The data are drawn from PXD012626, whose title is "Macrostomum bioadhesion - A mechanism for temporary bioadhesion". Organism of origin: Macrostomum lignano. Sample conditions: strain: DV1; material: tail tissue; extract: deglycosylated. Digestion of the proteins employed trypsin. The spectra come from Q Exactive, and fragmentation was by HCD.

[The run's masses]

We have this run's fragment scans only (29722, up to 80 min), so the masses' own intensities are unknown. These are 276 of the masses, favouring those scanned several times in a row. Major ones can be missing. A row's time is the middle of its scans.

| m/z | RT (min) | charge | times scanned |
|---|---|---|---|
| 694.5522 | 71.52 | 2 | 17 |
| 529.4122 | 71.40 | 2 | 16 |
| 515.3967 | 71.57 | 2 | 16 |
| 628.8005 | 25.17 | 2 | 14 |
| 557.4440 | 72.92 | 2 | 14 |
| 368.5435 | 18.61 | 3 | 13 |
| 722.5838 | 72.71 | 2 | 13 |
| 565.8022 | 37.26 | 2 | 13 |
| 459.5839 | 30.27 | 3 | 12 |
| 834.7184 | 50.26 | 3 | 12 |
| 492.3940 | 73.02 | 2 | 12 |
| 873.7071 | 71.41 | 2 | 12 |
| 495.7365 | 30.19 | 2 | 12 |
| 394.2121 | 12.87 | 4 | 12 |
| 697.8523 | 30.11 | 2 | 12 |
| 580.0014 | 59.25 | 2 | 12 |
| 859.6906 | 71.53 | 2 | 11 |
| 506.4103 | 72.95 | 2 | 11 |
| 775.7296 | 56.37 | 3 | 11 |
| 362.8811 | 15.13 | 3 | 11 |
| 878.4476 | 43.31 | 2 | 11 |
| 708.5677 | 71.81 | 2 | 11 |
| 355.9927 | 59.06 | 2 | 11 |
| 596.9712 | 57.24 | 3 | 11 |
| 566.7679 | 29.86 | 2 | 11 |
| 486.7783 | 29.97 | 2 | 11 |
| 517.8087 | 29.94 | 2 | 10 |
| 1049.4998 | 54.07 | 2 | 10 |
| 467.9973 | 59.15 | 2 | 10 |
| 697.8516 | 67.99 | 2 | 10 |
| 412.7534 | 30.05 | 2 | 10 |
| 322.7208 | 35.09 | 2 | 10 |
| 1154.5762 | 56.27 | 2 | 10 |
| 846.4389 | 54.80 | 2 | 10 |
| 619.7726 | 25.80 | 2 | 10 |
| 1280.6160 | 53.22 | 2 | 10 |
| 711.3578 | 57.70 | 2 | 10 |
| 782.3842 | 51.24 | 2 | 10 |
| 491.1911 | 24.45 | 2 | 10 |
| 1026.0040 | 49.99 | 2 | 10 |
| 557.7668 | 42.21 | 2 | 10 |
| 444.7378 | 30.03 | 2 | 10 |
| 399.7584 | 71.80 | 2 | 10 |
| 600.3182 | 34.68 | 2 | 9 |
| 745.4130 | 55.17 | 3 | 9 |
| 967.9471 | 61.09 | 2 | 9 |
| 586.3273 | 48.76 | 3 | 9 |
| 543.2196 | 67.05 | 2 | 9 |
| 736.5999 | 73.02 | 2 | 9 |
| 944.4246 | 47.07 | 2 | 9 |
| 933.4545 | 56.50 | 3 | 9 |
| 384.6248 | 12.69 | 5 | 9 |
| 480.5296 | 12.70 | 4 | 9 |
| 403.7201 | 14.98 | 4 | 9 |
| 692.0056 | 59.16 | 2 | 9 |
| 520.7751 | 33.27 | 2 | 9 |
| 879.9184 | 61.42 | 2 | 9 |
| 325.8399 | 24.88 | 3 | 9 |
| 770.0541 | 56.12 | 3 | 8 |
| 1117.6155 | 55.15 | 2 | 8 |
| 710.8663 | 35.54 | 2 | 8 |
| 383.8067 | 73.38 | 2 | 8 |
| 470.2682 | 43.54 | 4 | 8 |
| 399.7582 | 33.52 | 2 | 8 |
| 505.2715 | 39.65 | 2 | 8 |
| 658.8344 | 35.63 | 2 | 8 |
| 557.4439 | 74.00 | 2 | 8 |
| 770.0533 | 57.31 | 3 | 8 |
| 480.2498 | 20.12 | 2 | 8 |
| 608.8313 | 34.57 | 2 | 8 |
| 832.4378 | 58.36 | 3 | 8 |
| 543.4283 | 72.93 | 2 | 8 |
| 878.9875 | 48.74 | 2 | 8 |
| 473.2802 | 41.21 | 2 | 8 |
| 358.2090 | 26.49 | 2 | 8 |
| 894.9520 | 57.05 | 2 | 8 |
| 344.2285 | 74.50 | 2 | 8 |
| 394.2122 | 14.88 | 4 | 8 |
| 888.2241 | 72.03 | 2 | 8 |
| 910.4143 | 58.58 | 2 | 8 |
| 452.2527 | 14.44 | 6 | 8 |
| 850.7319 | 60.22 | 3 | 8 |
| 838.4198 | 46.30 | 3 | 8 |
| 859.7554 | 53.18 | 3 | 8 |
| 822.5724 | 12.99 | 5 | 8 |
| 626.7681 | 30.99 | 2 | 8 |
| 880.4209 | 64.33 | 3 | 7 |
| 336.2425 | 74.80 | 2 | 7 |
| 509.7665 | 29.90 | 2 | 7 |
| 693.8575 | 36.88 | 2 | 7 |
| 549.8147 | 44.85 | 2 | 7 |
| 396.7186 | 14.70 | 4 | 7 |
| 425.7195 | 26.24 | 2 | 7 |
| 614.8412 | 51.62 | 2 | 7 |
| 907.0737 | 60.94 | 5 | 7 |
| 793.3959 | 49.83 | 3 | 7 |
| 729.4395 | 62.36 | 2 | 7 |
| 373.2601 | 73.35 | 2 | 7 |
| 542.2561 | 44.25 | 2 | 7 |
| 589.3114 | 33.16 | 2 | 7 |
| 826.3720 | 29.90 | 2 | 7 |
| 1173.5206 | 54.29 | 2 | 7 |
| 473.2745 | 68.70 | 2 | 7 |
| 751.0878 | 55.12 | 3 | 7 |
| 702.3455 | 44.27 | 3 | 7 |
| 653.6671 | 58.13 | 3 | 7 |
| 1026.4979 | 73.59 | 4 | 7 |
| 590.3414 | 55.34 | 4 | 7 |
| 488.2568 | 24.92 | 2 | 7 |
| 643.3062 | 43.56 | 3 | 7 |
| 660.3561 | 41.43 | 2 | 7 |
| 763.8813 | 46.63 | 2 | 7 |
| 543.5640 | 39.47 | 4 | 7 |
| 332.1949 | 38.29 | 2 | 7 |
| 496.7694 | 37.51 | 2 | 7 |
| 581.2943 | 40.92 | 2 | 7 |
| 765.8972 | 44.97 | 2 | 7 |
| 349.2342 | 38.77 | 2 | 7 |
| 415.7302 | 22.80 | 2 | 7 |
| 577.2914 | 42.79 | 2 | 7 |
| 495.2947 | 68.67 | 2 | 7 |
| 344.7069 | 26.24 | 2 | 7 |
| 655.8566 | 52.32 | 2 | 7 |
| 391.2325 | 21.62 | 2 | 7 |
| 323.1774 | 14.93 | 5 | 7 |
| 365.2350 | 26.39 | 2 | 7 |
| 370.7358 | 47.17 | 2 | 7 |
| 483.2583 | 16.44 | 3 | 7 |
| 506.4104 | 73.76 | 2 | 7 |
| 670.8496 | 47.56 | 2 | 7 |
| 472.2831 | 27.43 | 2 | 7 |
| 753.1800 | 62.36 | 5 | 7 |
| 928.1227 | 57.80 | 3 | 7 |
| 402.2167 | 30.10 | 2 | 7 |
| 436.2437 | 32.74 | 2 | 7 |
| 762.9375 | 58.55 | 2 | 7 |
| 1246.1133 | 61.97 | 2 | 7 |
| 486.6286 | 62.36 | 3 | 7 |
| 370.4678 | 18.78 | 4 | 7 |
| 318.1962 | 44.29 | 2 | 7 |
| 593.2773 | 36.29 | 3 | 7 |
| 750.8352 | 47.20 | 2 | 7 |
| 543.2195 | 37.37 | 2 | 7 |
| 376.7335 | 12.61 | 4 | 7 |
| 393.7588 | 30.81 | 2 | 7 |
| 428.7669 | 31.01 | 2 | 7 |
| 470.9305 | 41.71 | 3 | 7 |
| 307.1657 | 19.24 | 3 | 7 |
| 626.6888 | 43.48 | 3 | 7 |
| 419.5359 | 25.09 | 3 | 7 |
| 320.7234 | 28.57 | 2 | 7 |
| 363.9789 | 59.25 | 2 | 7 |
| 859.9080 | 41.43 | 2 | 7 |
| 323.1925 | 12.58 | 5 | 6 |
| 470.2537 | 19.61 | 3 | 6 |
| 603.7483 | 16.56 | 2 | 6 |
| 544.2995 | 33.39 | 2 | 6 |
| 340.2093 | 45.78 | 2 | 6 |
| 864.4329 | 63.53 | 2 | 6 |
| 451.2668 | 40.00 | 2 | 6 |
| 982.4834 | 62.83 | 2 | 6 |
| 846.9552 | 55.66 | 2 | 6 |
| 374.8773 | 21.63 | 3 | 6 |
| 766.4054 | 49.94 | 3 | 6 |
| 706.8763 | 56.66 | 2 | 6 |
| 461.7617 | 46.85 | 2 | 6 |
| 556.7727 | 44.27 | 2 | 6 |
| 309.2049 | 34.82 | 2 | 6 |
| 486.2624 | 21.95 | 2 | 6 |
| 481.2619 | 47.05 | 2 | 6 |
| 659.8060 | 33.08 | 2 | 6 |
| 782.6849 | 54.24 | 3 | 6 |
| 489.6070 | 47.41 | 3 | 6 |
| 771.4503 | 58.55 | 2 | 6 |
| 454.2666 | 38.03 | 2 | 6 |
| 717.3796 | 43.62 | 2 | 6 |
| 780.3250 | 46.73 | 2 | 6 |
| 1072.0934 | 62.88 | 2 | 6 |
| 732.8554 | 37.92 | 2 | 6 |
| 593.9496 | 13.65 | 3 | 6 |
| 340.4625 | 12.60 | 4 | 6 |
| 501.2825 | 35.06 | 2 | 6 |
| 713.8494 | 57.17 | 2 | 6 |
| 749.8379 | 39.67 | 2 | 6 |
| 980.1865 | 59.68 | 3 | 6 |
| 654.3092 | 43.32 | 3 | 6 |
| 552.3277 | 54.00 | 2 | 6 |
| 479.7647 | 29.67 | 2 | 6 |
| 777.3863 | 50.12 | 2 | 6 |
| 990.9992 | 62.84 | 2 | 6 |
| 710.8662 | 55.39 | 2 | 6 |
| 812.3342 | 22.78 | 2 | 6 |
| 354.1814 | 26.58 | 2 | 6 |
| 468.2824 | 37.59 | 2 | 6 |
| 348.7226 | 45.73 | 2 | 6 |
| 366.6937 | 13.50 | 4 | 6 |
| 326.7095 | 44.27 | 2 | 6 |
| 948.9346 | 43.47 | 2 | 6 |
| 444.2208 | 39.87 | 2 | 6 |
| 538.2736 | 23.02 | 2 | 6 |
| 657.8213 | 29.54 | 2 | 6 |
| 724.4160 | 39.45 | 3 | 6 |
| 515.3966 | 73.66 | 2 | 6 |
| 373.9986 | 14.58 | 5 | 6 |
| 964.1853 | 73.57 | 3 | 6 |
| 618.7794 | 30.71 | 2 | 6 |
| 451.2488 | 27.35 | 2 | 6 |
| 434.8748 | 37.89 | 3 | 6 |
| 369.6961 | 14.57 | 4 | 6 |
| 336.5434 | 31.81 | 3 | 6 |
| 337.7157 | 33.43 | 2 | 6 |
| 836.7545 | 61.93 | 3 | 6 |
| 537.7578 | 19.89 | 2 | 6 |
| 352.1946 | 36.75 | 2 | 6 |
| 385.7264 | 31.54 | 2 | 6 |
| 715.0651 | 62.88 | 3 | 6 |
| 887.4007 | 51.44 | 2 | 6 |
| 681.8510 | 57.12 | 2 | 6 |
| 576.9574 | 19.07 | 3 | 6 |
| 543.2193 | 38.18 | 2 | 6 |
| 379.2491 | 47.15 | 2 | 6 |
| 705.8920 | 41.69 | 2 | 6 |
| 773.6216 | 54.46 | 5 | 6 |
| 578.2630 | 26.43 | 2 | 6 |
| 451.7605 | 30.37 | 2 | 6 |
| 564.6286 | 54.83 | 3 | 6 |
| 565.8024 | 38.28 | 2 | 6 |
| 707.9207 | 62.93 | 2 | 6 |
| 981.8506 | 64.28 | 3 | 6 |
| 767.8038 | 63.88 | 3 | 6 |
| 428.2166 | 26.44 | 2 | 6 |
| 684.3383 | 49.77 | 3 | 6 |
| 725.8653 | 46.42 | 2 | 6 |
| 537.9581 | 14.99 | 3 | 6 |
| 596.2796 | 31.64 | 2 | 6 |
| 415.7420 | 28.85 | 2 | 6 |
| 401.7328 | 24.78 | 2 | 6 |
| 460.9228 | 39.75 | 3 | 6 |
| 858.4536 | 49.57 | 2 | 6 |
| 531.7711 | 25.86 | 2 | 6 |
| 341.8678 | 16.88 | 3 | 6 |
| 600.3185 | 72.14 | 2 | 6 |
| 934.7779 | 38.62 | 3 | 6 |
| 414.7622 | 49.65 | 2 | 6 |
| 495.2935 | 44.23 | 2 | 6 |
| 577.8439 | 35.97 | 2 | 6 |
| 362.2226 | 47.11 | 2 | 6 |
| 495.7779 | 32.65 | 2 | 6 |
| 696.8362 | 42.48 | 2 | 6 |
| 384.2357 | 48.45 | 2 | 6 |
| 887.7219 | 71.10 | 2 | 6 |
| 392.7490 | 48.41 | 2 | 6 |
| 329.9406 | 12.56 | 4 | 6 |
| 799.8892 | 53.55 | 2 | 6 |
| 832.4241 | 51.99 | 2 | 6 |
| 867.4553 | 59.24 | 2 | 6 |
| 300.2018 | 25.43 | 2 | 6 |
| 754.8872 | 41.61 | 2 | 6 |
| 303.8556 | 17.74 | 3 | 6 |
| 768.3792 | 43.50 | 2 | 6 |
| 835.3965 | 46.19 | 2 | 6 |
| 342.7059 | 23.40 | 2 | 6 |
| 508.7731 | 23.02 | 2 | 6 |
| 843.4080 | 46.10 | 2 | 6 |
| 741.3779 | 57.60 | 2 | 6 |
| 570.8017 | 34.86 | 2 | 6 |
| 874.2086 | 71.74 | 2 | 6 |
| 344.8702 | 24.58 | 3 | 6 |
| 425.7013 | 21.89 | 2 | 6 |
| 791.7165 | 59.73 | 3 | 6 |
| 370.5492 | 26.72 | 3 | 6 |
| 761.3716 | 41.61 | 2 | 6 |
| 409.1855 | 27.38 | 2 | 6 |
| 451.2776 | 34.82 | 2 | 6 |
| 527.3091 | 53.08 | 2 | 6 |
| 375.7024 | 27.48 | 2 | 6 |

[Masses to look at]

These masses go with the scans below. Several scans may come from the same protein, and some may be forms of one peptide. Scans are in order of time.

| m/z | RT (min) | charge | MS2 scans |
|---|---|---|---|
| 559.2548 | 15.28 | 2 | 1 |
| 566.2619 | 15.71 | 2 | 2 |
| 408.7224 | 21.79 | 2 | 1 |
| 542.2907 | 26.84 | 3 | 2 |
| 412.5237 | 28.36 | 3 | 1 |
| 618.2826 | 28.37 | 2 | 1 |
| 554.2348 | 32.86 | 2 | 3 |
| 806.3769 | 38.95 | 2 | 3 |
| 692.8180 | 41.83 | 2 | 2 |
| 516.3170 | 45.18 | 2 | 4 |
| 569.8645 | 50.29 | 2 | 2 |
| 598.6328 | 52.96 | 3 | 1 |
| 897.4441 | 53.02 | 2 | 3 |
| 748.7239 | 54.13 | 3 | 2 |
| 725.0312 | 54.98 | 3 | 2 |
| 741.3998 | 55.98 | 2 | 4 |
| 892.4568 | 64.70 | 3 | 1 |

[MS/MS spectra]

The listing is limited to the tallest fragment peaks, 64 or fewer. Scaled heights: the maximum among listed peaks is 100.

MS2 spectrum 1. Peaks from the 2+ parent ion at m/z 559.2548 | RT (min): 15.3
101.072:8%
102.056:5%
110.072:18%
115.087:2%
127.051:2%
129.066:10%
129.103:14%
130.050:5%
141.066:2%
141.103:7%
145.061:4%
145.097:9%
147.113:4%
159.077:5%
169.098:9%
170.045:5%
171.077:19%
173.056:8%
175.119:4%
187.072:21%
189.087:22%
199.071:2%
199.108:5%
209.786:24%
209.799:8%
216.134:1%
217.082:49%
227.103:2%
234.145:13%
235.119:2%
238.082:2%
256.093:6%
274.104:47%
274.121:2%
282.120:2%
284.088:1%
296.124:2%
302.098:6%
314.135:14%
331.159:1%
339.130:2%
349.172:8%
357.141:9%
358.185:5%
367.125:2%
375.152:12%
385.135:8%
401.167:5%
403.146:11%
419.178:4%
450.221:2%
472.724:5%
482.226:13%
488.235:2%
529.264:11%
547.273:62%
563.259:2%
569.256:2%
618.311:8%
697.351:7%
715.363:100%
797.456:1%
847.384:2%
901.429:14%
Shortlist:
#1 TDGEPAPTDSK: firm
Source protein: Paramyosin (A0A1I8JI03)
Explained peaks: 102.056 is immonium E, 129.103 is y1-H2O, 141.103 is int. PA-CO, 145.061 is int. DG-CO, 147.113 is y1, 159.077 is int. GE-CO, 169.098 is int. PA, 173.056 is int. DG, 187.072 is int. GE, 189.087 is a2, 199.071 is b2-H2O, 199.108 is int. PT, 216.134 is y2-H2O, 217.082 is b2, 227.103 is int. EP, 234.145 is y2, 256.093 is b3-H2O, 274.104 is b3, 284.088 is int. DGE-H2O, 296.124 is int. PTD-H2O, 302.098 is int. DGE, 314.135 is int. PTD, 331.159 is y3-H2O, 349.172 is y3, 358.185 is y7²⁺, 375.152 is a4, 385.135 is b4-H2O, 401.167 is int. PTDS, 403.146 is b4, 450.221 is y4, 482.226 is int. PAPTD, 529.264 is y5-H2O, 547.273 is y5, 569.256 is int. PAPTDS, 618.311 is y6, 697.351 is y7-H2O, 715.363 is y7, 901.429 is y9

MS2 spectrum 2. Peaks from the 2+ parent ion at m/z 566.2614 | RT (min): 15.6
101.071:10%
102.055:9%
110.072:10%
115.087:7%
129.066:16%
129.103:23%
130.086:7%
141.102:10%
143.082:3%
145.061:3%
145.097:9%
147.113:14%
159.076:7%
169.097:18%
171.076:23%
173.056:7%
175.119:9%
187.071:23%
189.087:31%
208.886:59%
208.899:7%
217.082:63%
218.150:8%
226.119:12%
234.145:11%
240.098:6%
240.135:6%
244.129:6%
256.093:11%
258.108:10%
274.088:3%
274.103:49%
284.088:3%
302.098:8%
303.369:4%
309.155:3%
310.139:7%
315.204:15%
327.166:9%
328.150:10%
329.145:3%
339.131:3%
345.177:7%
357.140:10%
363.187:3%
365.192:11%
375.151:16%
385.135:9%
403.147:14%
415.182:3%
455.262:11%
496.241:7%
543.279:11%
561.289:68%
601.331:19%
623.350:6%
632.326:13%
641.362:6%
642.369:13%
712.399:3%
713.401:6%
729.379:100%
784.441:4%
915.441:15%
Shortlist:
#1 TDGEPAPTESK: firm
Source protein: a variant or close relative of Paramyosin (A0A1I8JI03)
Explained peaks: 102.055 is immonium E, 129.103 is y1-H2O, 130.086 is y1-NH3, 141.102 is int. PA-CO, 145.061 is int. DG-CO, 147.113 is y1, 159.076 is int. GE-CO, 169.097 is int. PA, 173.056 is int. DG, 187.071 is int. GE, 189.087 is a2, 217.082 is b2, 234.145 is y2, 256.093 is b3-H2O, 274.103 is b3, 284.088 is int. DGE-H2O, 302.098 is int. DGE, 310.139 is int. PTE-H2O, 328.150 is int. PTE, 345.177 is y3-H2O, 363.187 is y3, 365.192 is y7²⁺, 375.151 is a4, 385.135 is b4-H2O, 403.147 is b4, 415.182 is int. PTES, 496.241 is int. PAPTE, 543.279 is y5-H2O, 561.289 is y5, 632.326 is y6, 729.379 is y7, 915.441 is y9

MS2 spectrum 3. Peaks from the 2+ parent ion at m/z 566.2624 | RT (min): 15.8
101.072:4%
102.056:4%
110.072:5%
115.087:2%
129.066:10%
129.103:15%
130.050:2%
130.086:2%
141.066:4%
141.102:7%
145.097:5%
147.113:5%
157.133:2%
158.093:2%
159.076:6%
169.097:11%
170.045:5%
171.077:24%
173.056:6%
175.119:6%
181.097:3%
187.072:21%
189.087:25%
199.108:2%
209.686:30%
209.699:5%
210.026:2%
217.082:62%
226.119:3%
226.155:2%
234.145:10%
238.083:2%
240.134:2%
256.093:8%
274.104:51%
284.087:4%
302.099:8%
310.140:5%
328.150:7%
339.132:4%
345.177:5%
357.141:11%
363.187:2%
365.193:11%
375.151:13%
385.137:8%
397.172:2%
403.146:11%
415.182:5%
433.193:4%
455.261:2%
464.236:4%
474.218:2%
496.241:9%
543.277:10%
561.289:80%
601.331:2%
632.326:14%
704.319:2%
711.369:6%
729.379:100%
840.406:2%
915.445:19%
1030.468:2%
The same precursor as scan 2 and at about the same time. Shared peaks include that scan's y1, y2, y3, y5, y6, y7, y7²⁺ and y9.
Shortlist:
#1 TDGEPAPTESK: firm
Source protein: a variant or close relative of Paramyosin (A0A1I8JI03)
Explained peaks: 102.056 is immonium E, 129.103 is y1-H2O, 130.086 is y1-NH3, 141.102 is int. PA-CO, 147.113 is y1, 159.076 is int. GE-CO, 169.097 is int. PA, 173.056 is int. DG, 181.097 is int. PT-H2O, 187.072 is int. GE, 189.087 is a2, 199.108 is int. PT, 217.082 is b2, 234.145 is y2, 256.093 is b3-H2O, 274.104 is b3, 284.087 is int. DGE-H2O, 302.099 is int. DGE, 310.140 is int. PTE-H2O, 328.150 is int. PTE, 345.177 is y3-H2O, 363.187 is y3, 365.193 is y7²⁺, 375.151 is a4, 385.137 is b4-H2O, 403.146 is b4, 415.182 is int. PTES, 464.236 is y4, 496.241 is int. PAPTE, 543.277 is y5-H2O, 561.289 is y5, 632.326 is y6, 711.369 is y7-H2O, 729.379 is y7, 840.406 is y8-H2O, 915.445 is y9, 1030.468 is y10

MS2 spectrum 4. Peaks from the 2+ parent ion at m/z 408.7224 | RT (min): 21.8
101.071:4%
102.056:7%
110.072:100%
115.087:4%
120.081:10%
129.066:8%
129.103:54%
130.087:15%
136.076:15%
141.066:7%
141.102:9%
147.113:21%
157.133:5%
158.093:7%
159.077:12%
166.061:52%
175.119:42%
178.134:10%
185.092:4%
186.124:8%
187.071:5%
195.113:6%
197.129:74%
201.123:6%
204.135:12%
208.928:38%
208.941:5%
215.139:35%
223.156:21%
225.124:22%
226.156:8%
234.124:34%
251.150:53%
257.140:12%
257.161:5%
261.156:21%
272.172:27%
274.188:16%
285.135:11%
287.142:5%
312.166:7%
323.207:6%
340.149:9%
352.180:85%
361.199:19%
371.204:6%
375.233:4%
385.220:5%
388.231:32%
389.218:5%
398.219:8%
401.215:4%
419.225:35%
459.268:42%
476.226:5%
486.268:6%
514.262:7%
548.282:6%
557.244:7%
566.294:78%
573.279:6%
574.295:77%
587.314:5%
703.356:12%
Shortlist:
#1 IHFGTGGK: firm
Source protein: Paramyosin (A0A1I8JI03)
Explained peaks: 110.072 is immonium H, 120.081 is immonium F, 129.103 is y1-H2O, 130.087 is y1-NH3, 147.113 is y1, 186.124 is y2-H2O, 204.135 is y2, 223.156 is a2, 251.150 is b2, 261.156 is y3, 352.180 is y7²⁺, 398.219 is b3, 401.215 is y5-H2O, 419.225 is y5, 548.282 is y6-H2O, 566.294 is y6, 703.356 is y7
Probable co-eluting peptide: IRDEHPDWR [z=3] - 175.119 is y1, 361.199 is y2, 385.220 is b3, 476.226 is y3, 514.262 is b4, 573.279 is y4

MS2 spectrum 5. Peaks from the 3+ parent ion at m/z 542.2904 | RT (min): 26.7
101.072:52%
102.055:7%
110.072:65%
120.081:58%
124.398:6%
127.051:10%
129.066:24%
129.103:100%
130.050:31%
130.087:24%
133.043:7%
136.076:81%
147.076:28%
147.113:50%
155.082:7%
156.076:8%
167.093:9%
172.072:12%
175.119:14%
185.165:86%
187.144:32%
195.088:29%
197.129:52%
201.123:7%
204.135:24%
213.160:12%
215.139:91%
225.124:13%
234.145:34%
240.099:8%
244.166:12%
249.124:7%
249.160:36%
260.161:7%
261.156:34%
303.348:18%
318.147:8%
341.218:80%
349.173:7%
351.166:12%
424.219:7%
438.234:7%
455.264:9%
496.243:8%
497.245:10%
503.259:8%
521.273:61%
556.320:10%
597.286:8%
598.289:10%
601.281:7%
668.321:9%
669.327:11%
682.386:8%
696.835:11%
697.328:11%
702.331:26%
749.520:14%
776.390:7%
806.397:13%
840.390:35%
Shortlist:
#1 TLKEDDIQQVNPPK: firm
Source protein: Paramyosin (A0A1I8JI03)
Explained peaks: 101.072 is immonium Q, 102.055 is immonium E, 129.103 is y1-H2O, 130.087 is y1-NH3, 147.113 is y1, 187.144 is a2, 197.129 is b2-H2O, 215.139 is b2, 244.166 is y2, 341.218 is y3, 438.234 is y4-NH3, 455.264 is y4, 682.386 is y6, 702.331 is b6

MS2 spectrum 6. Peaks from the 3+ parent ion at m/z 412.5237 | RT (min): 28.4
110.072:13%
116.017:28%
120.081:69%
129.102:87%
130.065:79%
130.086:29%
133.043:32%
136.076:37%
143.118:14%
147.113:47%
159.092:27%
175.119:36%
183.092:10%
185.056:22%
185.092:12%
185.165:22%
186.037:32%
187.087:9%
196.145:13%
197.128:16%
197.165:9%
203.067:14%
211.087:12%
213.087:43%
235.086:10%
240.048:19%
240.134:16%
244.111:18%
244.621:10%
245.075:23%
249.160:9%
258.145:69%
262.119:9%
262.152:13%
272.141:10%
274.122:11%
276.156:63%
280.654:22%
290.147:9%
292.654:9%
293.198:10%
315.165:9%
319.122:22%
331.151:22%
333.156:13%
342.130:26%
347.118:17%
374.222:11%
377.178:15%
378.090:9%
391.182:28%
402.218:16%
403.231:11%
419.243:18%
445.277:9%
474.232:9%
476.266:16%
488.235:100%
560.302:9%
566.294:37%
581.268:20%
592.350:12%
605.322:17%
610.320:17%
Shortlist:
#1 KIC(+57.02)WC(+57.02)PDEK: firm
Source protein: Paramyosin (A0A1I8JI03)
Explained peaks: 129.102 is y1-H2O, 130.086 is y1-NH3, 133.043 is immonium C(cam), 147.113 is y1, 159.092 is immonium W, 187.087 is y3-H2O²⁺, 244.621 is y4²⁺, 258.145 is y2-H2O, 276.156 is y2, 342.130 is int. PDE, 374.222 is a3, 391.182 is y3, 402.218 is b3, 488.235 is y4

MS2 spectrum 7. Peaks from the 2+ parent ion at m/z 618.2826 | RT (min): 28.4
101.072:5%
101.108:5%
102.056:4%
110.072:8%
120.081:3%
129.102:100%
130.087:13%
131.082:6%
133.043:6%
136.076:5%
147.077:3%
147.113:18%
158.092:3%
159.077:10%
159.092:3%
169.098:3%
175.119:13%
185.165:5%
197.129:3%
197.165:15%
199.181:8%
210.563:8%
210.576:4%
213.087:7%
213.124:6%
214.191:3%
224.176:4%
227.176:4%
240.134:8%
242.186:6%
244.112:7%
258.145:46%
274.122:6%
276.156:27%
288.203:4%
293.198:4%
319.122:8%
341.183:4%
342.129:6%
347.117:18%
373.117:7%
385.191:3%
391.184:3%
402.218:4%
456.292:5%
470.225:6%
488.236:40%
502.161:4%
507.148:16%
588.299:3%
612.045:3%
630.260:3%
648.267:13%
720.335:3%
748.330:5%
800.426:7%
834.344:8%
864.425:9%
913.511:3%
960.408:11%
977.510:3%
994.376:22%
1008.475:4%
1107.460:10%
The same neutral mass as scan 6, in a different charge state and at about the same time. Shared peaks include scan 6's b3, y1, y2, y3 and y4.
Shortlist:
#1 KIC(+57.02)WC(+57.02)PDEK: firm
Source protein: Paramyosin (A0A1I8JI03)
Explained peaks: 101.108 is a1, 102.056 is immonium E, 129.102 is y1-H2O, 130.087 is y1-NH3, 133.043 is immonium C(cam), 147.113 is y1, 159.092 is immonium W, 213.087 is int. PD, 214.191 is a2, 224.176 is b2-H2O, 242.186 is b2, 258.145 is y2-H2O, 274.122 is int. IC(+57.02), 276.156 is y2, 319.122 is int. C(+57.02)W-CO, 342.129 is int. PDE, 347.117 is int. C(+57.02)W, 373.117 is int. C(+57.02)PD, 385.191 is b3-NH3, 391.184 is y3, 402.218 is b3, 470.225 is y4-H2O, 488.236 is y4, 502.161 is int. C(+57.02)PDE, 507.148 is int. C(+57.02)WC(+57.02), 588.299 is b4, 630.260 is y5-H2O, 648.267 is y5, 720.335 is a5, 748.330 is b5, 834.344 is y6, 960.408 is b7, 994.376 is y7, 1107.460 is y8

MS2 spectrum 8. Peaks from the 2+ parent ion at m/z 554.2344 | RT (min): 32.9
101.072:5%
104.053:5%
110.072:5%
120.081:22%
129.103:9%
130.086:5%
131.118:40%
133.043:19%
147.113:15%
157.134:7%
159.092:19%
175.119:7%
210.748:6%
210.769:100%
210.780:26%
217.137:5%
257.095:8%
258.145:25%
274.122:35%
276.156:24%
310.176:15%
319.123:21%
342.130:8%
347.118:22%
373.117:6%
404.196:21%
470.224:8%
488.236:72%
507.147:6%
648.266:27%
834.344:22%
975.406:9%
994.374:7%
Compared with scan 6, this peptide measures about 128.10 Da lighter. Shared peaks include that scan's y1, y2 and y4. Shifted by that mass: scan 6's b3 to 274.122 (b2 here).
Shortlist:
#1 IC(+57.02)WC(+57.02)PDEK: firm
Source protein: Paramyosin (A0A1I8JI03)
Explained peaks: 129.103 is y1-H2O, 130.086 is y1-NH3, 133.043 is immonium C(cam), 147.113 is y1, 159.092 is immonium W, 258.145 is y2-H2O, 274.122 is b2, 276.156 is y2, 319.123 is int. C(+57.02)W-CO, 342.130 is int. PDE, 347.118 is int. C(+57.02)W, 373.117 is int. C(+57.02)PD, 470.224 is y4-H2O, 488.236 is y4, 507.147 is int. C(+57.02)WC(+57.02), 648.266 is y5, 834.344 is y6, 994.374 is y7

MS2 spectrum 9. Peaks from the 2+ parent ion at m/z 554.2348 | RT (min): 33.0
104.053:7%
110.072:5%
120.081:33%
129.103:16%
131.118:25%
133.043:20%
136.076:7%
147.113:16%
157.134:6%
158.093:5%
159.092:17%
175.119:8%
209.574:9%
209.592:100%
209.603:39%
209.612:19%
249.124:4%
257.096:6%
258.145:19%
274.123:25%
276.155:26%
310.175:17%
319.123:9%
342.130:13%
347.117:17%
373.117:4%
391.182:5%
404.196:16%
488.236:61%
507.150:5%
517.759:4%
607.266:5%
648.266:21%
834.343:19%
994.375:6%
Same precursor as scan 8 and at about the same time. Shared peaks include scan 8's b2, y1, y2, y4, y5, y6 and y7.
Shortlist:
#1 IC(+57.02)WC(+57.02)PDEK: firm
Source protein: Paramyosin (A0A1I8JI03)
Explained peaks: 129.103 is y1-H2O, 133.043 is immonium C(cam), 147.113 is y1, 159.092 is immonium W, 258.145 is y2-H2O, 274.123 is b2, 276.155 is y2, 342.130 is int. PDE, 373.117 is int. C(+57.02)PD, 391.182 is y3, 488.236 is y4, 507.150 is int. C(+57.02)WC(+57.02), 648.266 is y5, 834.343 is y6, 994.375 is y7

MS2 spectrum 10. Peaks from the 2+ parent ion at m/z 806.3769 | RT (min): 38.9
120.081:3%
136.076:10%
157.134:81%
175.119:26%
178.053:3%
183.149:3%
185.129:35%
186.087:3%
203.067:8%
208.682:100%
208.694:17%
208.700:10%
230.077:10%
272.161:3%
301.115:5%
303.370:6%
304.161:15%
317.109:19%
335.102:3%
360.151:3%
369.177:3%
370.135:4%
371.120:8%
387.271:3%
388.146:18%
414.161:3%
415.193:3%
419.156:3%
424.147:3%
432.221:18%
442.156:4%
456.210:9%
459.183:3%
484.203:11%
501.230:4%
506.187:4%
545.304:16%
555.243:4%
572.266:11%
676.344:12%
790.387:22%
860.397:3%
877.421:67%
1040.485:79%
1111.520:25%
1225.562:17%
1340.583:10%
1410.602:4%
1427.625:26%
Shortlist:
#1 AISDNAYSNMLQER: firm
Source protein: Paramyosin (A0A1I8JI03)
Explained peaks: 136.076 is immonium Y, 157.134 is a2, 175.119 is y1, 185.129 is b2, 186.087 is int. NA, 203.067 is int. SD, 230.077 is int. DN, 272.161 is b3, 301.115 is int. DNA, 304.161 is y2, 317.109 is int. SDN, 369.177 is b4-H2O, 388.146 is int. SDNA, 415.193 is y3-NH3, 432.221 is y3, 484.203 is b5-NH3, 501.230 is b5, 545.304 is y4, 555.243 is b6-NH3, 572.266 is b6, 676.344 is y5, 790.387 is y6, 860.397 is y7-NH3, 877.421 is y7, 1040.485 is y8, 1111.520 is y9, 1225.562 is y10, 1340.583 is y11, 1410.602 is y12-NH3, 1427.625 is y12

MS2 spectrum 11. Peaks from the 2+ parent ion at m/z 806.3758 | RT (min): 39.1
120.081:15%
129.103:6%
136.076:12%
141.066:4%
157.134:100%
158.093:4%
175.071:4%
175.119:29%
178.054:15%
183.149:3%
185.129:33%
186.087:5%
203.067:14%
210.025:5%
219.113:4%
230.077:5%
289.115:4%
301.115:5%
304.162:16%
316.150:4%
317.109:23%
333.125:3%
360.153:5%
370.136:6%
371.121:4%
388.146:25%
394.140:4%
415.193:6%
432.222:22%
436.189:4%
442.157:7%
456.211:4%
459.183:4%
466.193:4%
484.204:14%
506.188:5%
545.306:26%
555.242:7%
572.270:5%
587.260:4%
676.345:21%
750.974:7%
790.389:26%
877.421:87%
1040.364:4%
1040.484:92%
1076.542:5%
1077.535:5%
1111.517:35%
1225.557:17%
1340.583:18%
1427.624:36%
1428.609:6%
The same precursor as scan 10 and at about the same time. Recurring here: that scan's y5, y6, y7, y8, y9, y10, y11 and y12.
Shortlist:
#1 AISDNAYSNMLQER: firm
Source protein: Paramyosin (A0A1I8JI03)
Explained peaks: 136.076 is immonium Y, 157.134 is a2, 158.093 is y1-NH3, 175.071 is int. SD-CO, 175.119 is y1, 185.129 is b2, 186.087 is int. NA, 203.067 is int. SD, 230.077 is int. DN, 301.115 is int. DNA, 304.162 is y2, 316.150 is int. ISD, 317.109 is int. SDN, 333.125 is int. SNM, 388.146 is int. SDNA, 415.193 is y3-NH3, 432.222 is y3, 484.204 is b5-NH3, 545.306 is y4, 555.242 is b6-NH3, 572.270 is b6, 676.345 is y5, 790.389 is y6, 877.421 is y7, 1040.484 is y8, 1111.517 is y9, 1225.557 is y10, 1340.583 is y11, 1427.624 is y12

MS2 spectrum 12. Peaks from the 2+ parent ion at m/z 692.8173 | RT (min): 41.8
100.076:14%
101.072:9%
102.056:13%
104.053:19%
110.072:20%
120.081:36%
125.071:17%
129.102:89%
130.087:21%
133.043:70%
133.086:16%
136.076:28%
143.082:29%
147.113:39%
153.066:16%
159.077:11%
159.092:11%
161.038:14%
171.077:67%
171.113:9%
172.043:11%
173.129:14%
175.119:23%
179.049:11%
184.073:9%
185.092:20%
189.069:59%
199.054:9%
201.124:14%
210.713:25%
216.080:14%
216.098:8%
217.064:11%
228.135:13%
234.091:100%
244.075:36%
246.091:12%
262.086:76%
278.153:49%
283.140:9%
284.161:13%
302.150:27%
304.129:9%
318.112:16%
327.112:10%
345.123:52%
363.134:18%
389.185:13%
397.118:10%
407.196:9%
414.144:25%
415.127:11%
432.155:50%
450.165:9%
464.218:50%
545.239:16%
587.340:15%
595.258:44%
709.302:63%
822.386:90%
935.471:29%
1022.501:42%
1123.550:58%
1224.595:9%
Shortlist:
#1 C(+57.02)TTSILNMGEMK: firm
Source protein: Paramyosin (A0A1I8JI03)
Explained peaks: 102.056 is immonium E, 104.053 is immonium M, 129.102 is y1-H2O, 130.087 is y1-NH3, 133.043 is a1, 147.113 is y1, 173.129 is int. SI-CO, 189.069 is int. MG, 201.124 is int. SI, 228.135 is int. LN, 234.091 is a2, 244.075 is b2-H2O, 246.091 is int. NM, 262.086 is b2, 278.153 is y2, 318.112 is int. MGE, 345.123 is b3-H2O, 363.134 is b3, 389.185 is y3-H2O, 407.196 is y3, 432.155 is b4-H2O, 450.165 is b4, 464.218 is y4, 545.239 is b5-H2O, 595.258 is y5, 709.302 is y6, 822.386 is y7, 935.471 is y8, 1022.501 is y9, 1123.550 is y10, 1224.595 is y11

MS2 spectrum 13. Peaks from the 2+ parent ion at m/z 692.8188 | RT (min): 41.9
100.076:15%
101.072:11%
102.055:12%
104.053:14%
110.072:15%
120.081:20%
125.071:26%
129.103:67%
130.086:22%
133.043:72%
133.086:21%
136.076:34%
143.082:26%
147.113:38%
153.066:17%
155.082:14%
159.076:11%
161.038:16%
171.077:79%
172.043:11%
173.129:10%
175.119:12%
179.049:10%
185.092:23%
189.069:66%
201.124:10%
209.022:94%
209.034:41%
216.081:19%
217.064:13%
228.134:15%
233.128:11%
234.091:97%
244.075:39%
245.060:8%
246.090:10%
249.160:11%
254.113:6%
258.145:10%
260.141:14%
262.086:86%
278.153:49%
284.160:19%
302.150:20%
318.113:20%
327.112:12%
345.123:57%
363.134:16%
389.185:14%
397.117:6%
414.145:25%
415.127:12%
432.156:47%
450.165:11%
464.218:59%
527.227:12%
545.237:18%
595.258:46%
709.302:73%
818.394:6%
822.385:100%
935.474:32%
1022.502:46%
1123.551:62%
The same precursor as scan 12 and at about the same time. Shared peaks include that scan's y2, y4, y5, y6, y7, y8, y9 and y10.
Shortlist:
#1 C(+57.02)TTSILNMGEMK: firm
Source protein: Paramyosin (A0A1I8JI03)
Explained peaks: 102.055 is immonium E, 104.053 is immonium M, 129.103 is y1-H2O, 130.086 is y1-NH3, 133.043 is a1, 147.113 is y1, 173.129 is int. SI-CO, 189.069 is int. MG, 201.124 is int. SI, 228.134 is int. LN, 234.091 is a2, 244.075 is b2-H2O, 246.090 is int. NM, 260.141 is y2-H2O, 262.086 is b2, 278.153 is y2, 318.113 is int. MGE, 345.123 is b3-H2O, 363.134 is b3, 389.185 is y3-H2O, 432.156 is b4-H2O, 450.165 is b4, 464.218 is y4, 545.237 is b5-H2O, 595.258 is y5, 709.302 is y6, 822.385 is y7, 935.474 is y8, 1022.502 is y9, 1123.551 is y10

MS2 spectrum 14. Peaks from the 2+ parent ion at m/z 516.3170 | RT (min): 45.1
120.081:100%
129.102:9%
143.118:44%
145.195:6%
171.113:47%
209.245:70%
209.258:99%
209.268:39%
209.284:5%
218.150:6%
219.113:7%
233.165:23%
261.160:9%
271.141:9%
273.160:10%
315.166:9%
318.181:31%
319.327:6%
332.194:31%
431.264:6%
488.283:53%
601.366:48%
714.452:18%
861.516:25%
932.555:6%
Shortlist:
#1 VAFLLGVNAK: firm
Source protein: Paramyosin (A0A1I8JI03)
Explained peaks: 120.081 is immonium F, 129.102 is y1-H2O, 143.118 is a2, 171.113 is b2, 218.150 is y2, 219.113 is int. AF, 233.165 is int. FL-CO, 261.160 is int. FL, 271.141 is int. GVN, 315.166 is y3-NH3, 318.181 is b3, 332.194 is y3, 431.264 is b4, 488.283 is y5, 601.366 is b6, 714.452 is y7, 861.516 is y8, 932.555 is y9

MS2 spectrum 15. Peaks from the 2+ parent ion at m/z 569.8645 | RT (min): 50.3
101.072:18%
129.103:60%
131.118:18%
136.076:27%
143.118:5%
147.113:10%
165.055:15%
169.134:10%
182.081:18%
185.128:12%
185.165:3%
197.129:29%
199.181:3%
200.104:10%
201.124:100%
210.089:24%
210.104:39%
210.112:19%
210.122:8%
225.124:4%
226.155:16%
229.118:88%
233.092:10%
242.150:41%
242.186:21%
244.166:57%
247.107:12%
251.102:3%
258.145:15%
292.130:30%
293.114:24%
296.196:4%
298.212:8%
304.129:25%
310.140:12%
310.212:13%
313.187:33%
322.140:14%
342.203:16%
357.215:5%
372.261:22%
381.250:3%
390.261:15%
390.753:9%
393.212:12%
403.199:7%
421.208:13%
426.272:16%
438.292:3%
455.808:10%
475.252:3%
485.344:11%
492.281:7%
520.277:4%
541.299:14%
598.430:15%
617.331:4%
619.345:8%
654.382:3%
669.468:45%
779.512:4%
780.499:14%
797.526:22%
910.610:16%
Shortlist:
#1 DLLQAILKPK: firm
Source protein: Paramyosin (A0A1I8JI03)
Explained peaks: 101.072 is immonium Q, 129.103 is y1-H2O, 147.113 is y1, 201.124 is a2, 226.155 is y2-H2O, 229.118 is b2, 244.166 is y2, 298.212 is int. AIL, 313.187 is int. LQA, 342.203 is b3, 372.261 is y3, 390.753 is y7-NH3²⁺, 426.272 is int. LLQA, 455.808 is y8²⁺, 485.344 is y4, 541.299 is b5, 598.430 is y5, 654.382 is b6, 669.468 is y6, 780.499 is y7-NH3, 797.526 is y7, 910.610 is y8

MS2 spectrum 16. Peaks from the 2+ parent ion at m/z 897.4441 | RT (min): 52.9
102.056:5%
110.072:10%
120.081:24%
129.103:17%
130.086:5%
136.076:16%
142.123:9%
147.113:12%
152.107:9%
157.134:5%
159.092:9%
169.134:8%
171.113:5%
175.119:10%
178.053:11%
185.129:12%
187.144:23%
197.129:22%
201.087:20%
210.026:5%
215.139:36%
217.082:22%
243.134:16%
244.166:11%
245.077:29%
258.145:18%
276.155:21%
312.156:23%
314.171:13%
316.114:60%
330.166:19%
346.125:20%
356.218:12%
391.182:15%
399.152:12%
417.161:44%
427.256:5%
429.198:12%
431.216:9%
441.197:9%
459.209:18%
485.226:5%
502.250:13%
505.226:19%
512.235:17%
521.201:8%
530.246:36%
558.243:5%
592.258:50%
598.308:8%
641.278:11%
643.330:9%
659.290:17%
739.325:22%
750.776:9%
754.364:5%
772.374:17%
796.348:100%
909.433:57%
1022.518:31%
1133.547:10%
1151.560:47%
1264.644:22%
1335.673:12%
Shortlist:
#1 LTDEAIEILGFSNDEK: firm
Source protein: Paramyosin (A0A1I8JI03)
Explained peaks: 102.056 is immonium E, 120.081 is immonium F, 129.103 is y1-H2O, 130.086 is y1-NH3, 147.113 is y1, 157.134 is int. AI-CO, 171.113 is int. LG, 185.129 is int. AI, 187.144 is a2, 197.129 is b2-H2O, 201.087 is int. EA, 215.139 is b2, 217.082 is int. TD, 243.134 is int. IE, 245.077 is int. DE, 258.145 is y2-H2O, 276.155 is y2, 312.156 is b3-H2O, 314.171 is int. EAI, 316.114 is int. DEA, 330.166 is b3, 346.125 is int. TDE, 356.218 is int. IEI, 391.182 is y3, 417.161 is int. TDEA, 427.256 is int. AIEI, 429.198 is int. DEAI, 431.216 is a4, 441.197 is b4-H2O, 459.209 is b4, 502.250 is a5, 505.226 is y4, 512.235 is b5-H2O, 530.246 is b5, 592.258 is y5, 643.330 is b6, 739.325 is y6, 754.364 is b7-H2O, 772.374 is b7, 796.348 is y7, 909.433 is y8, 1022.518 is y9, 1133.547 is y10-H2O, 1151.560 is y10, 1264.644 is y11, 1335.673 is y12

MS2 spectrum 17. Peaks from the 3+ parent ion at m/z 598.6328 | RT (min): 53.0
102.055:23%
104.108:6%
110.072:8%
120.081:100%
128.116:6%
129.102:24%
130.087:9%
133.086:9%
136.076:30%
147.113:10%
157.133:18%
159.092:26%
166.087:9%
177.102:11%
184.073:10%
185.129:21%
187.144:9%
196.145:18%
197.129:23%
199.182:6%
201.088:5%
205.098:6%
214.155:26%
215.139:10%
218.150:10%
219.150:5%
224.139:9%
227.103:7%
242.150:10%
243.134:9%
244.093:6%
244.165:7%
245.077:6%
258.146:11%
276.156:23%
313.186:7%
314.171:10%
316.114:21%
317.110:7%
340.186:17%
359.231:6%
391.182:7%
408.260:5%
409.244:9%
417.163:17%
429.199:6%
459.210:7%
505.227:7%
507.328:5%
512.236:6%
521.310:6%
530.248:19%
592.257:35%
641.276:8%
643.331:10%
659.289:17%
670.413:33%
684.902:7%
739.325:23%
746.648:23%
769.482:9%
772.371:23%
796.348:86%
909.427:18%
The same neutral mass as scan 16, in a different charge state and at about the same time. Recurring here: scan 16's y1, y2, y3, y4, y5, y6, y7 and y8.
Shortlist:
#1 LTDEAIEILGFSNDEK: firm
Source protein: Paramyosin (A0A1I8JI03)
Explained peaks: 102.055 is immonium E, 120.081 is immonium F, 129.102 is y1-H2O, 130.087 is y1-NH3, 147.113 is y1, 157.133 is int. AI-CO, 177.102 is int. GF-CO, 185.129 is int. AI, 187.144 is a2, 197.129 is b2-H2O, 201.088 is int. EA, 205.098 is int. GF, 215.139 is b2, 243.134 is int. IE, 245.077 is int. DE, 258.146 is y2-H2O, 276.156 is y2, 314.171 is int. EAI, 316.114 is int. DEA, 317.110 is int. SND, 391.182 is y3, 417.163 is int. TDEA, 429.199 is int. DEAI, 459.210 is b4, 505.227 is y4, 512.236 is b5-H2O, 530.248 is b5, 592.257 is y5, 643.331 is b6, 739.325 is y6, 772.371 is b7, 796.348 is y7, 909.427 is y8

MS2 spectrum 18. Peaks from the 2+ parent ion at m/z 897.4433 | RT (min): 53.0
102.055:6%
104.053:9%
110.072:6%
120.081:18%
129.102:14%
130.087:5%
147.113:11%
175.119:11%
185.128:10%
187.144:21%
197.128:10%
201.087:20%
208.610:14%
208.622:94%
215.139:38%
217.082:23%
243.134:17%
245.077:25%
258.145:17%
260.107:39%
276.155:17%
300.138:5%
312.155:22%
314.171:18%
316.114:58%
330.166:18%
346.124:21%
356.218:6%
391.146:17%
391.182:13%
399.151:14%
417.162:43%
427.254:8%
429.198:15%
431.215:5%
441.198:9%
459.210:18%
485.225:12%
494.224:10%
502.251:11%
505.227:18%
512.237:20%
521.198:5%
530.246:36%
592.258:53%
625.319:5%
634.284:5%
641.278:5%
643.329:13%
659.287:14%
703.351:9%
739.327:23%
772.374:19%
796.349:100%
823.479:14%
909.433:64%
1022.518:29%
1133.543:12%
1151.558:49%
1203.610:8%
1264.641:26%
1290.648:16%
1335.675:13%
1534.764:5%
Same precursor as scan 16 and at about the same time. Shared peaks include scan 16's y5, y6, y7, y8, y9, y10, y11 and y12.
Shortlist:
#1 LTDEAIEILGFSNDEK: firm
Source protein: Paramyosin (A0A1I8JI03)
Explained peaks: 102.055 is immonium E, 120.081 is immonium F, 129.102 is y1-H2O, 130.087 is y1-NH3, 147.113 is y1, 185.128 is int. AI, 187.144 is a2, 197.128 is b2-H2O, 201.087 is int. EA, 215.139 is b2, 217.082 is int. TD, 243.134 is int. IE, 245.077 is int. DE, 258.145 is y2-H2O, 276.155 is y2, 312.155 is b3-H2O, 314.171 is int. EAI, 316.114 is int. DEA, 330.166 is b3, 346.124 is int. TDE, 356.218 is int. IEI, 391.182 is y3, 417.162 is int. TDEA, 427.254 is int. AIEI, 429.198 is int. DEAI, 431.215 is a4, 441.198 is b4-H2O, 459.210 is b4, 502.251 is a5, 505.227 is y4, 512.237 is b5-H2O, 530.246 is b5, 592.258 is y5, 625.319 is b6-H2O, 643.329 is b6, 739.327 is y6, 772.374 is b7, 796.349 is y7, 909.433 is y8, 1022.518 is y9, 1133.543 is y10-H2O, 1151.558 is y10, 1264.641 is y11, 1335.675 is y12

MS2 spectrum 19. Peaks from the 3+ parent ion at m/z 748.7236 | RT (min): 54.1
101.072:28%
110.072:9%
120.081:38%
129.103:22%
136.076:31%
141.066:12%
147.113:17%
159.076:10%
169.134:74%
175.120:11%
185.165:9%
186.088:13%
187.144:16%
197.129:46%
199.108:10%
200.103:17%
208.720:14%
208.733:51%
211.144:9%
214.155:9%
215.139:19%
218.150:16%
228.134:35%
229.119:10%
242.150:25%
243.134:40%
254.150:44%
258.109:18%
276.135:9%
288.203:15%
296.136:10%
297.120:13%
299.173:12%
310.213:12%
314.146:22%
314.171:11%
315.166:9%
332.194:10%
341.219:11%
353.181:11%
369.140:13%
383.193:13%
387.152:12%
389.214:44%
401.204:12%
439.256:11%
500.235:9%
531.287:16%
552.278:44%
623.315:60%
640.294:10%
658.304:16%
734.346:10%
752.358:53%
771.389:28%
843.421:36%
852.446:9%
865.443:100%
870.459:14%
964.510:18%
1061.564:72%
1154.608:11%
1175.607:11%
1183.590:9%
Shortlist:
#1 GTLEEQIVQANPVLEAYGNAK: firm
Source protein: Paramyosin (A0A1I8JI03)
Explained peaks: 101.072 is immonium Q, 129.103 is y1-H2O, 136.076 is immonium Y, 141.066 is b2-H2O, 147.113 is y1, 159.076 is b2, 169.134 is int. PV-CO, 186.088 is int. AN, 187.144 is int. TL-CO, 197.129 is int. PV, 200.103 is int. QA, 214.155 is int. QI-CO, 215.139 is int. TL, 218.150 is y2, 228.134 is int. VQ, 242.150 is int. QI, 243.134 is int. LE, 254.150 is b3-H2O, 258.109 is int. EQ, 299.173 is int. VQA, 310.213 is int. PVL, 314.146 is int. QAN, 314.171 is int. LEA, 315.166 is y3-NH3, 332.194 is y3, 341.219 is int. QIV, 369.140 is int. EEQ-H2O, 383.193 is b4-H2O, 387.152 is int. EEQ, 389.214 is y4, 401.204 is b4, 439.256 is int. PVLE, 500.235 is int. LEEQ, 531.287 is y10²⁺, 552.278 is y5, 623.315 is y6, 640.294 is b6-H2O, 658.304 is b6, 734.346 is y7-H2O, 752.358 is y7, 771.389 is b7, 852.446 is b8-H2O, 865.443 is y8, 870.459 is b8, 964.510 is y9, 1061.564 is y10, 1175.607 is y11, 1183.590 is b11

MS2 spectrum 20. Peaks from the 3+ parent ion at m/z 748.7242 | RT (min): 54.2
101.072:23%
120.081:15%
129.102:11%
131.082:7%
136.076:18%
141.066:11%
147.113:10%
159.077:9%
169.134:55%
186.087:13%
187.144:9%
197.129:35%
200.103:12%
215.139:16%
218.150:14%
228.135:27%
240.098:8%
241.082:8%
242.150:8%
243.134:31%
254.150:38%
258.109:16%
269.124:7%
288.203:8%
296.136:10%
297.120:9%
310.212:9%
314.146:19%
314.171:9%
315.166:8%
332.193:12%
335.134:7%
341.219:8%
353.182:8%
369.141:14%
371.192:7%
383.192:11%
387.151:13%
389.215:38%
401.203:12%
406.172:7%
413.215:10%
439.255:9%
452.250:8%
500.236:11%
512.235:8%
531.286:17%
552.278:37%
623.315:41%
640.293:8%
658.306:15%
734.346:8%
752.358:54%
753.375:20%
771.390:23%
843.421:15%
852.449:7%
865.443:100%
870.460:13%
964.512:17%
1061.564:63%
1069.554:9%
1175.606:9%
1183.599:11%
The same precursor as scan 19 and at about the same time. Shared peaks include scan 19's y5, y6, y7, y8, y9, y10, y10²⁺ and y11.
Shortlist:
#1 GTLEEQIVQANPVLEAYGNAK: firm
Source protein: Paramyosin (A0A1I8JI03)
Explained peaks: 101.072 is immonium Q, 129.102 is y1-H2O, 131.082 is a2, 136.076 is immonium Y, 141.066 is b2-H2O, 147.113 is y1, 159.077 is b2, 169.134 is int. PV-CO, 186.087 is int. AN, 187.144 is int. TL-CO, 197.129 is int. PV, 200.103 is int. QA, 215.139 is int. TL, 218.150 is y2, 228.135 is int. VQ, 240.098 is int. EQ-H2O, 242.150 is int. QI, 243.134 is int. LE, 254.150 is b3-H2O, 258.109 is int. EQ, 310.212 is int. PVL, 314.146 is int. QAN, 314.171 is int. LEA, 315.166 is y3-NH3, 332.193 is y3, 335.134 is int. YGN, 341.219 is int. QIV, 353.182 is int. EQI-H2O, 369.141 is int. EEQ-H2O, 371.192 is int. EQI, 383.192 is b4-H2O, 387.151 is int. EEQ, 389.215 is y4, 401.203 is b4, 406.172 is int. AYGN, 413.215 is int. VQAN, 439.255 is int. PVLE, 500.236 is int. LEEQ, 512.235 is b5-H2O, 531.286 is y10²⁺, 552.278 is y5, 623.315 is y6, 640.293 is b6-H2O, 658.306 is b6, 734.346 is y7-H2O, 752.358 is y7, 753.375 is b7-H2O, 771.390 is b7, 852.449 is b8-H2O, 865.443 is y8, 870.460 is b8, 964.512 is y9, 1061.564 is y10, 1069.554 is b10, 1175.606 is y11, 1183.599 is b11

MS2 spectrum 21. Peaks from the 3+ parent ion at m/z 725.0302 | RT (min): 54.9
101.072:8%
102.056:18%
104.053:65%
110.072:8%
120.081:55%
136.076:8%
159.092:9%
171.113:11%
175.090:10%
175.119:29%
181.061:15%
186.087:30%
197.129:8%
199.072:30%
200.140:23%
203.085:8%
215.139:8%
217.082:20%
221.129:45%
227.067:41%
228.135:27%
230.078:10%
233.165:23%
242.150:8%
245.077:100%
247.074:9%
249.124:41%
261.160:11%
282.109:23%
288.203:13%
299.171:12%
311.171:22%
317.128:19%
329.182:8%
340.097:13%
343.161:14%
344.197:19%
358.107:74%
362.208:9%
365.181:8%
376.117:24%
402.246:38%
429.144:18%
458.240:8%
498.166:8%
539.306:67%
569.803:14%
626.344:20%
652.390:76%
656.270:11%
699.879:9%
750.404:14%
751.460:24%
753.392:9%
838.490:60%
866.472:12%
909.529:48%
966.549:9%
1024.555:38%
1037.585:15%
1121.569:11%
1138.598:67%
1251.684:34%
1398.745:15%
Shortlist:
#1 EDMANLTFLNDASVLHNLR: firm
Source protein: Paramyosin (A0A1I8JI03)
Explained peaks: 102.056 is a1, 104.053 is immonium M, 110.072 is immonium H, 120.081 is immonium F, 175.090 is int. MA-CO, 175.119 is y1, 186.087 is int. AN, 197.129 is int. LT-H2O, 200.140 is int. NL-CO, 203.085 is int. MA, 215.139 is int. LT, 217.082 is a2, 221.129 is int. TF-CO, 227.067 is b2-H2O, 228.135 is int. NL, 230.078 is int. ND, 233.165 is int. FL-CO, 245.077 is b2, 247.074 is int. DM, 249.124 is int. TF, 261.160 is int. FL, 288.203 is y2, 299.171 is int. ANL, 311.171 is int. NLT-H2O, 317.128 is int. MAN, 329.182 is int. NLT, 343.161 is int. LND, 344.197 is int. LTF-H2O, 358.107 is b3-H2O, 362.208 is int. LTF, 376.117 is b3, 402.246 is y3, 429.144 is b4-H2O, 539.306 is y4, 569.803 is y10²⁺, 626.344 is y11²⁺, 652.390 is y5, 656.270 is b6-H2O, 699.879 is y12²⁺, 750.404 is y13²⁺, 751.460 is y6, 838.490 is y7, 909.529 is y8, 1024.555 is y9, 1121.569 is y10-NH3, 1138.598 is y10, 1251.684 is y11, 1398.745 is y12

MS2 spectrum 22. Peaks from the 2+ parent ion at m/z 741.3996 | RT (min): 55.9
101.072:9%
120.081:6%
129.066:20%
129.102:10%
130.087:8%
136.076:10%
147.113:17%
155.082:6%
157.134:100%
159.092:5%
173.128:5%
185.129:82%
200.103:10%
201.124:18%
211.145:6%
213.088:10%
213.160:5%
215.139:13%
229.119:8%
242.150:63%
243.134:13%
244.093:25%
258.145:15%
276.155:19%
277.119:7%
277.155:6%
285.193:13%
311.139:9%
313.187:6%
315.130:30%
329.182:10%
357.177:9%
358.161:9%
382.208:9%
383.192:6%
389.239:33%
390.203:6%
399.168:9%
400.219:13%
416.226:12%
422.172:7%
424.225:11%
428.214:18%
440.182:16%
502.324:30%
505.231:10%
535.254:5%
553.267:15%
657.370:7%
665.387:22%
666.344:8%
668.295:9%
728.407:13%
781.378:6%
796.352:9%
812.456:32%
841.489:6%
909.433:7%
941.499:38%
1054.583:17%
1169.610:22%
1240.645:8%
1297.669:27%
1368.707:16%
Shortlist:
#1 IAGADIEFYLLEK: firm
Source protein: Paramyosin (A0A1I8JI03)
Explained peaks: 101.072 is int. AG-CO, 120.081 is immonium F, 129.066 is int. AG, 129.102 is y1-H2O, 130.087 is y1-NH3, 136.076 is immonium Y, 147.113 is y1, 157.134 is a2, 185.129 is b2, 200.103 is int. AGA, 201.124 is int. DI-CO, 215.139 is int. IE-CO, 229.119 is int. DI, 242.150 is b3, 243.134 is int. IE, 244.093 is int. GAD, 258.145 is y2-H2O, 276.155 is y2, 277.119 is int. EF, 277.155 is int. YL, 285.193 is a4, 311.139 is int. FY, 313.187 is b4, 315.130 is int. AGAD, 357.177 is int. GADI, 358.161 is int. DIE, 389.239 is y3, 390.203 is int. IEF, 400.219 is a5, 422.172 is int. EFY-H2O, 424.225 is int. FYL, 428.214 is b5, 440.182 is int. EFY, 502.324 is y4, 505.231 is int. DIEF, 553.267 is int. IEFY, 665.387 is y5, 812.456 is y6, 941.499 is y7, 1054.583 is y8, 1169.610 is y9, 1240.645 is y10, 1297.669 is y11, 1368.707 is y12

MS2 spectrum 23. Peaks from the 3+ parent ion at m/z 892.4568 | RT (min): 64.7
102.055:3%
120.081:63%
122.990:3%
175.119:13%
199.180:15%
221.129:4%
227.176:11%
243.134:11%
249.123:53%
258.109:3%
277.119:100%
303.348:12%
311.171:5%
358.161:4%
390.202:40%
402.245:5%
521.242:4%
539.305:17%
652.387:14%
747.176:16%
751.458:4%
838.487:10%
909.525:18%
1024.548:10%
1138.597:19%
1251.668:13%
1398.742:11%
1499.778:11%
Compared with scan 21, the neutral mass is about 502.28 Da heavier. The peaks in common include that scan's y5, y6, y7, y8, y9, y10, y11 and y12.
Shortlist:
#1 FELLEDMANLTFLNDASVLHNLR: firm
Source protein: Paramyosin (A0A1I8JI03)
Explained peaks: 102.055 is immonium E, 120.081 is immonium F, 175.119 is y1, 199.180 is int. LL-CO, 227.176 is int. LL, 243.134 is int. EL, 249.123 is a2, 277.119 is b2, 358.161 is int. LED, 390.202 is b3, 402.245 is y3, 539.305 is y4, 652.387 is y5, 751.458 is y6, 838.487 is y7, 909.525 is y8, 1024.548 is y9, 1138.597 is y10, 1251.668 is y11, 1398.742 is y12, 1499.778 is y13

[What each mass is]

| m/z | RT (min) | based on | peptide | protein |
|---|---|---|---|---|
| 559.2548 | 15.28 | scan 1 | TDGEPAPTDSK | Paramyosin (A0A1I8JI03) |
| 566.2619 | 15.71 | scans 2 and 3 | TDGEPAPTESK | a variant or close relative of Paramyosin (A0A1I8JI03) |
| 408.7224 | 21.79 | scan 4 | IHFGTGGK | Paramyosin (A0A1I8JI03) |
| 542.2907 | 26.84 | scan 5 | TLKEDDIQQVNPPK | Paramyosin (A0A1I8JI03) |
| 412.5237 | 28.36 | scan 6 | KIC(+57.02)WC(+57.02)PDEK | Paramyosin (A0A1I8JI03) |
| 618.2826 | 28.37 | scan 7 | KIC(+57.02)WC(+57.02)PDEK | Paramyosin (A0A1I8JI03) |
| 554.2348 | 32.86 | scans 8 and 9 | IC(+57.02)WC(+57.02)PDEK | Paramyosin (A0A1I8JI03) |
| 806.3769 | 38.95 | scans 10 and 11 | AISDNAYSNMLQER | Paramyosin (A0A1I8JI03) |
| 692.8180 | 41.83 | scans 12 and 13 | C(+57.02)TTSILNMGEMK | Paramyosin (A0A1I8JI03) |
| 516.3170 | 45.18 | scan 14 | VAFLLGVNAK | Paramyosin (A0A1I8JI03) |
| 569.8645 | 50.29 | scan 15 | DLLQAILKPK | Paramyosin (A0A1I8JI03) |
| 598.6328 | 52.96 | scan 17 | LTDEAIEILGFSNDEK | Paramyosin (A0A1I8JI03) |
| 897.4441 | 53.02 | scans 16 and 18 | LTDEAIEILGFSNDEK | Paramyosin (A0A1I8JI03) |
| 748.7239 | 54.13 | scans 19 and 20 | GTLEEQIVQANPVLEAYGNAK | Paramyosin (A0A1I8JI03) |
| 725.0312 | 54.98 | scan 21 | EDMANLTFLNDASVLHNLR | Paramyosin (A0A1I8JI03) |
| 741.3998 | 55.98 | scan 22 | IAGADIEFYLLEK | Paramyosin (A0A1I8JI03) |
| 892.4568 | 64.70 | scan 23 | FELLEDMANLTFLNDASVLHNLR | Paramyosin (A0A1I8JI03) |

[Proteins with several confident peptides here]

- Scans 1, 2, 3, 4, 5, 6, 7, 8, 9, 10, 11, 12, 13, 14, 15, 16, 17, 18, 19, 20, 21, 22 and 23: 15 peptides of Paramyosin (A0A1I8JI03) or of its close relatives.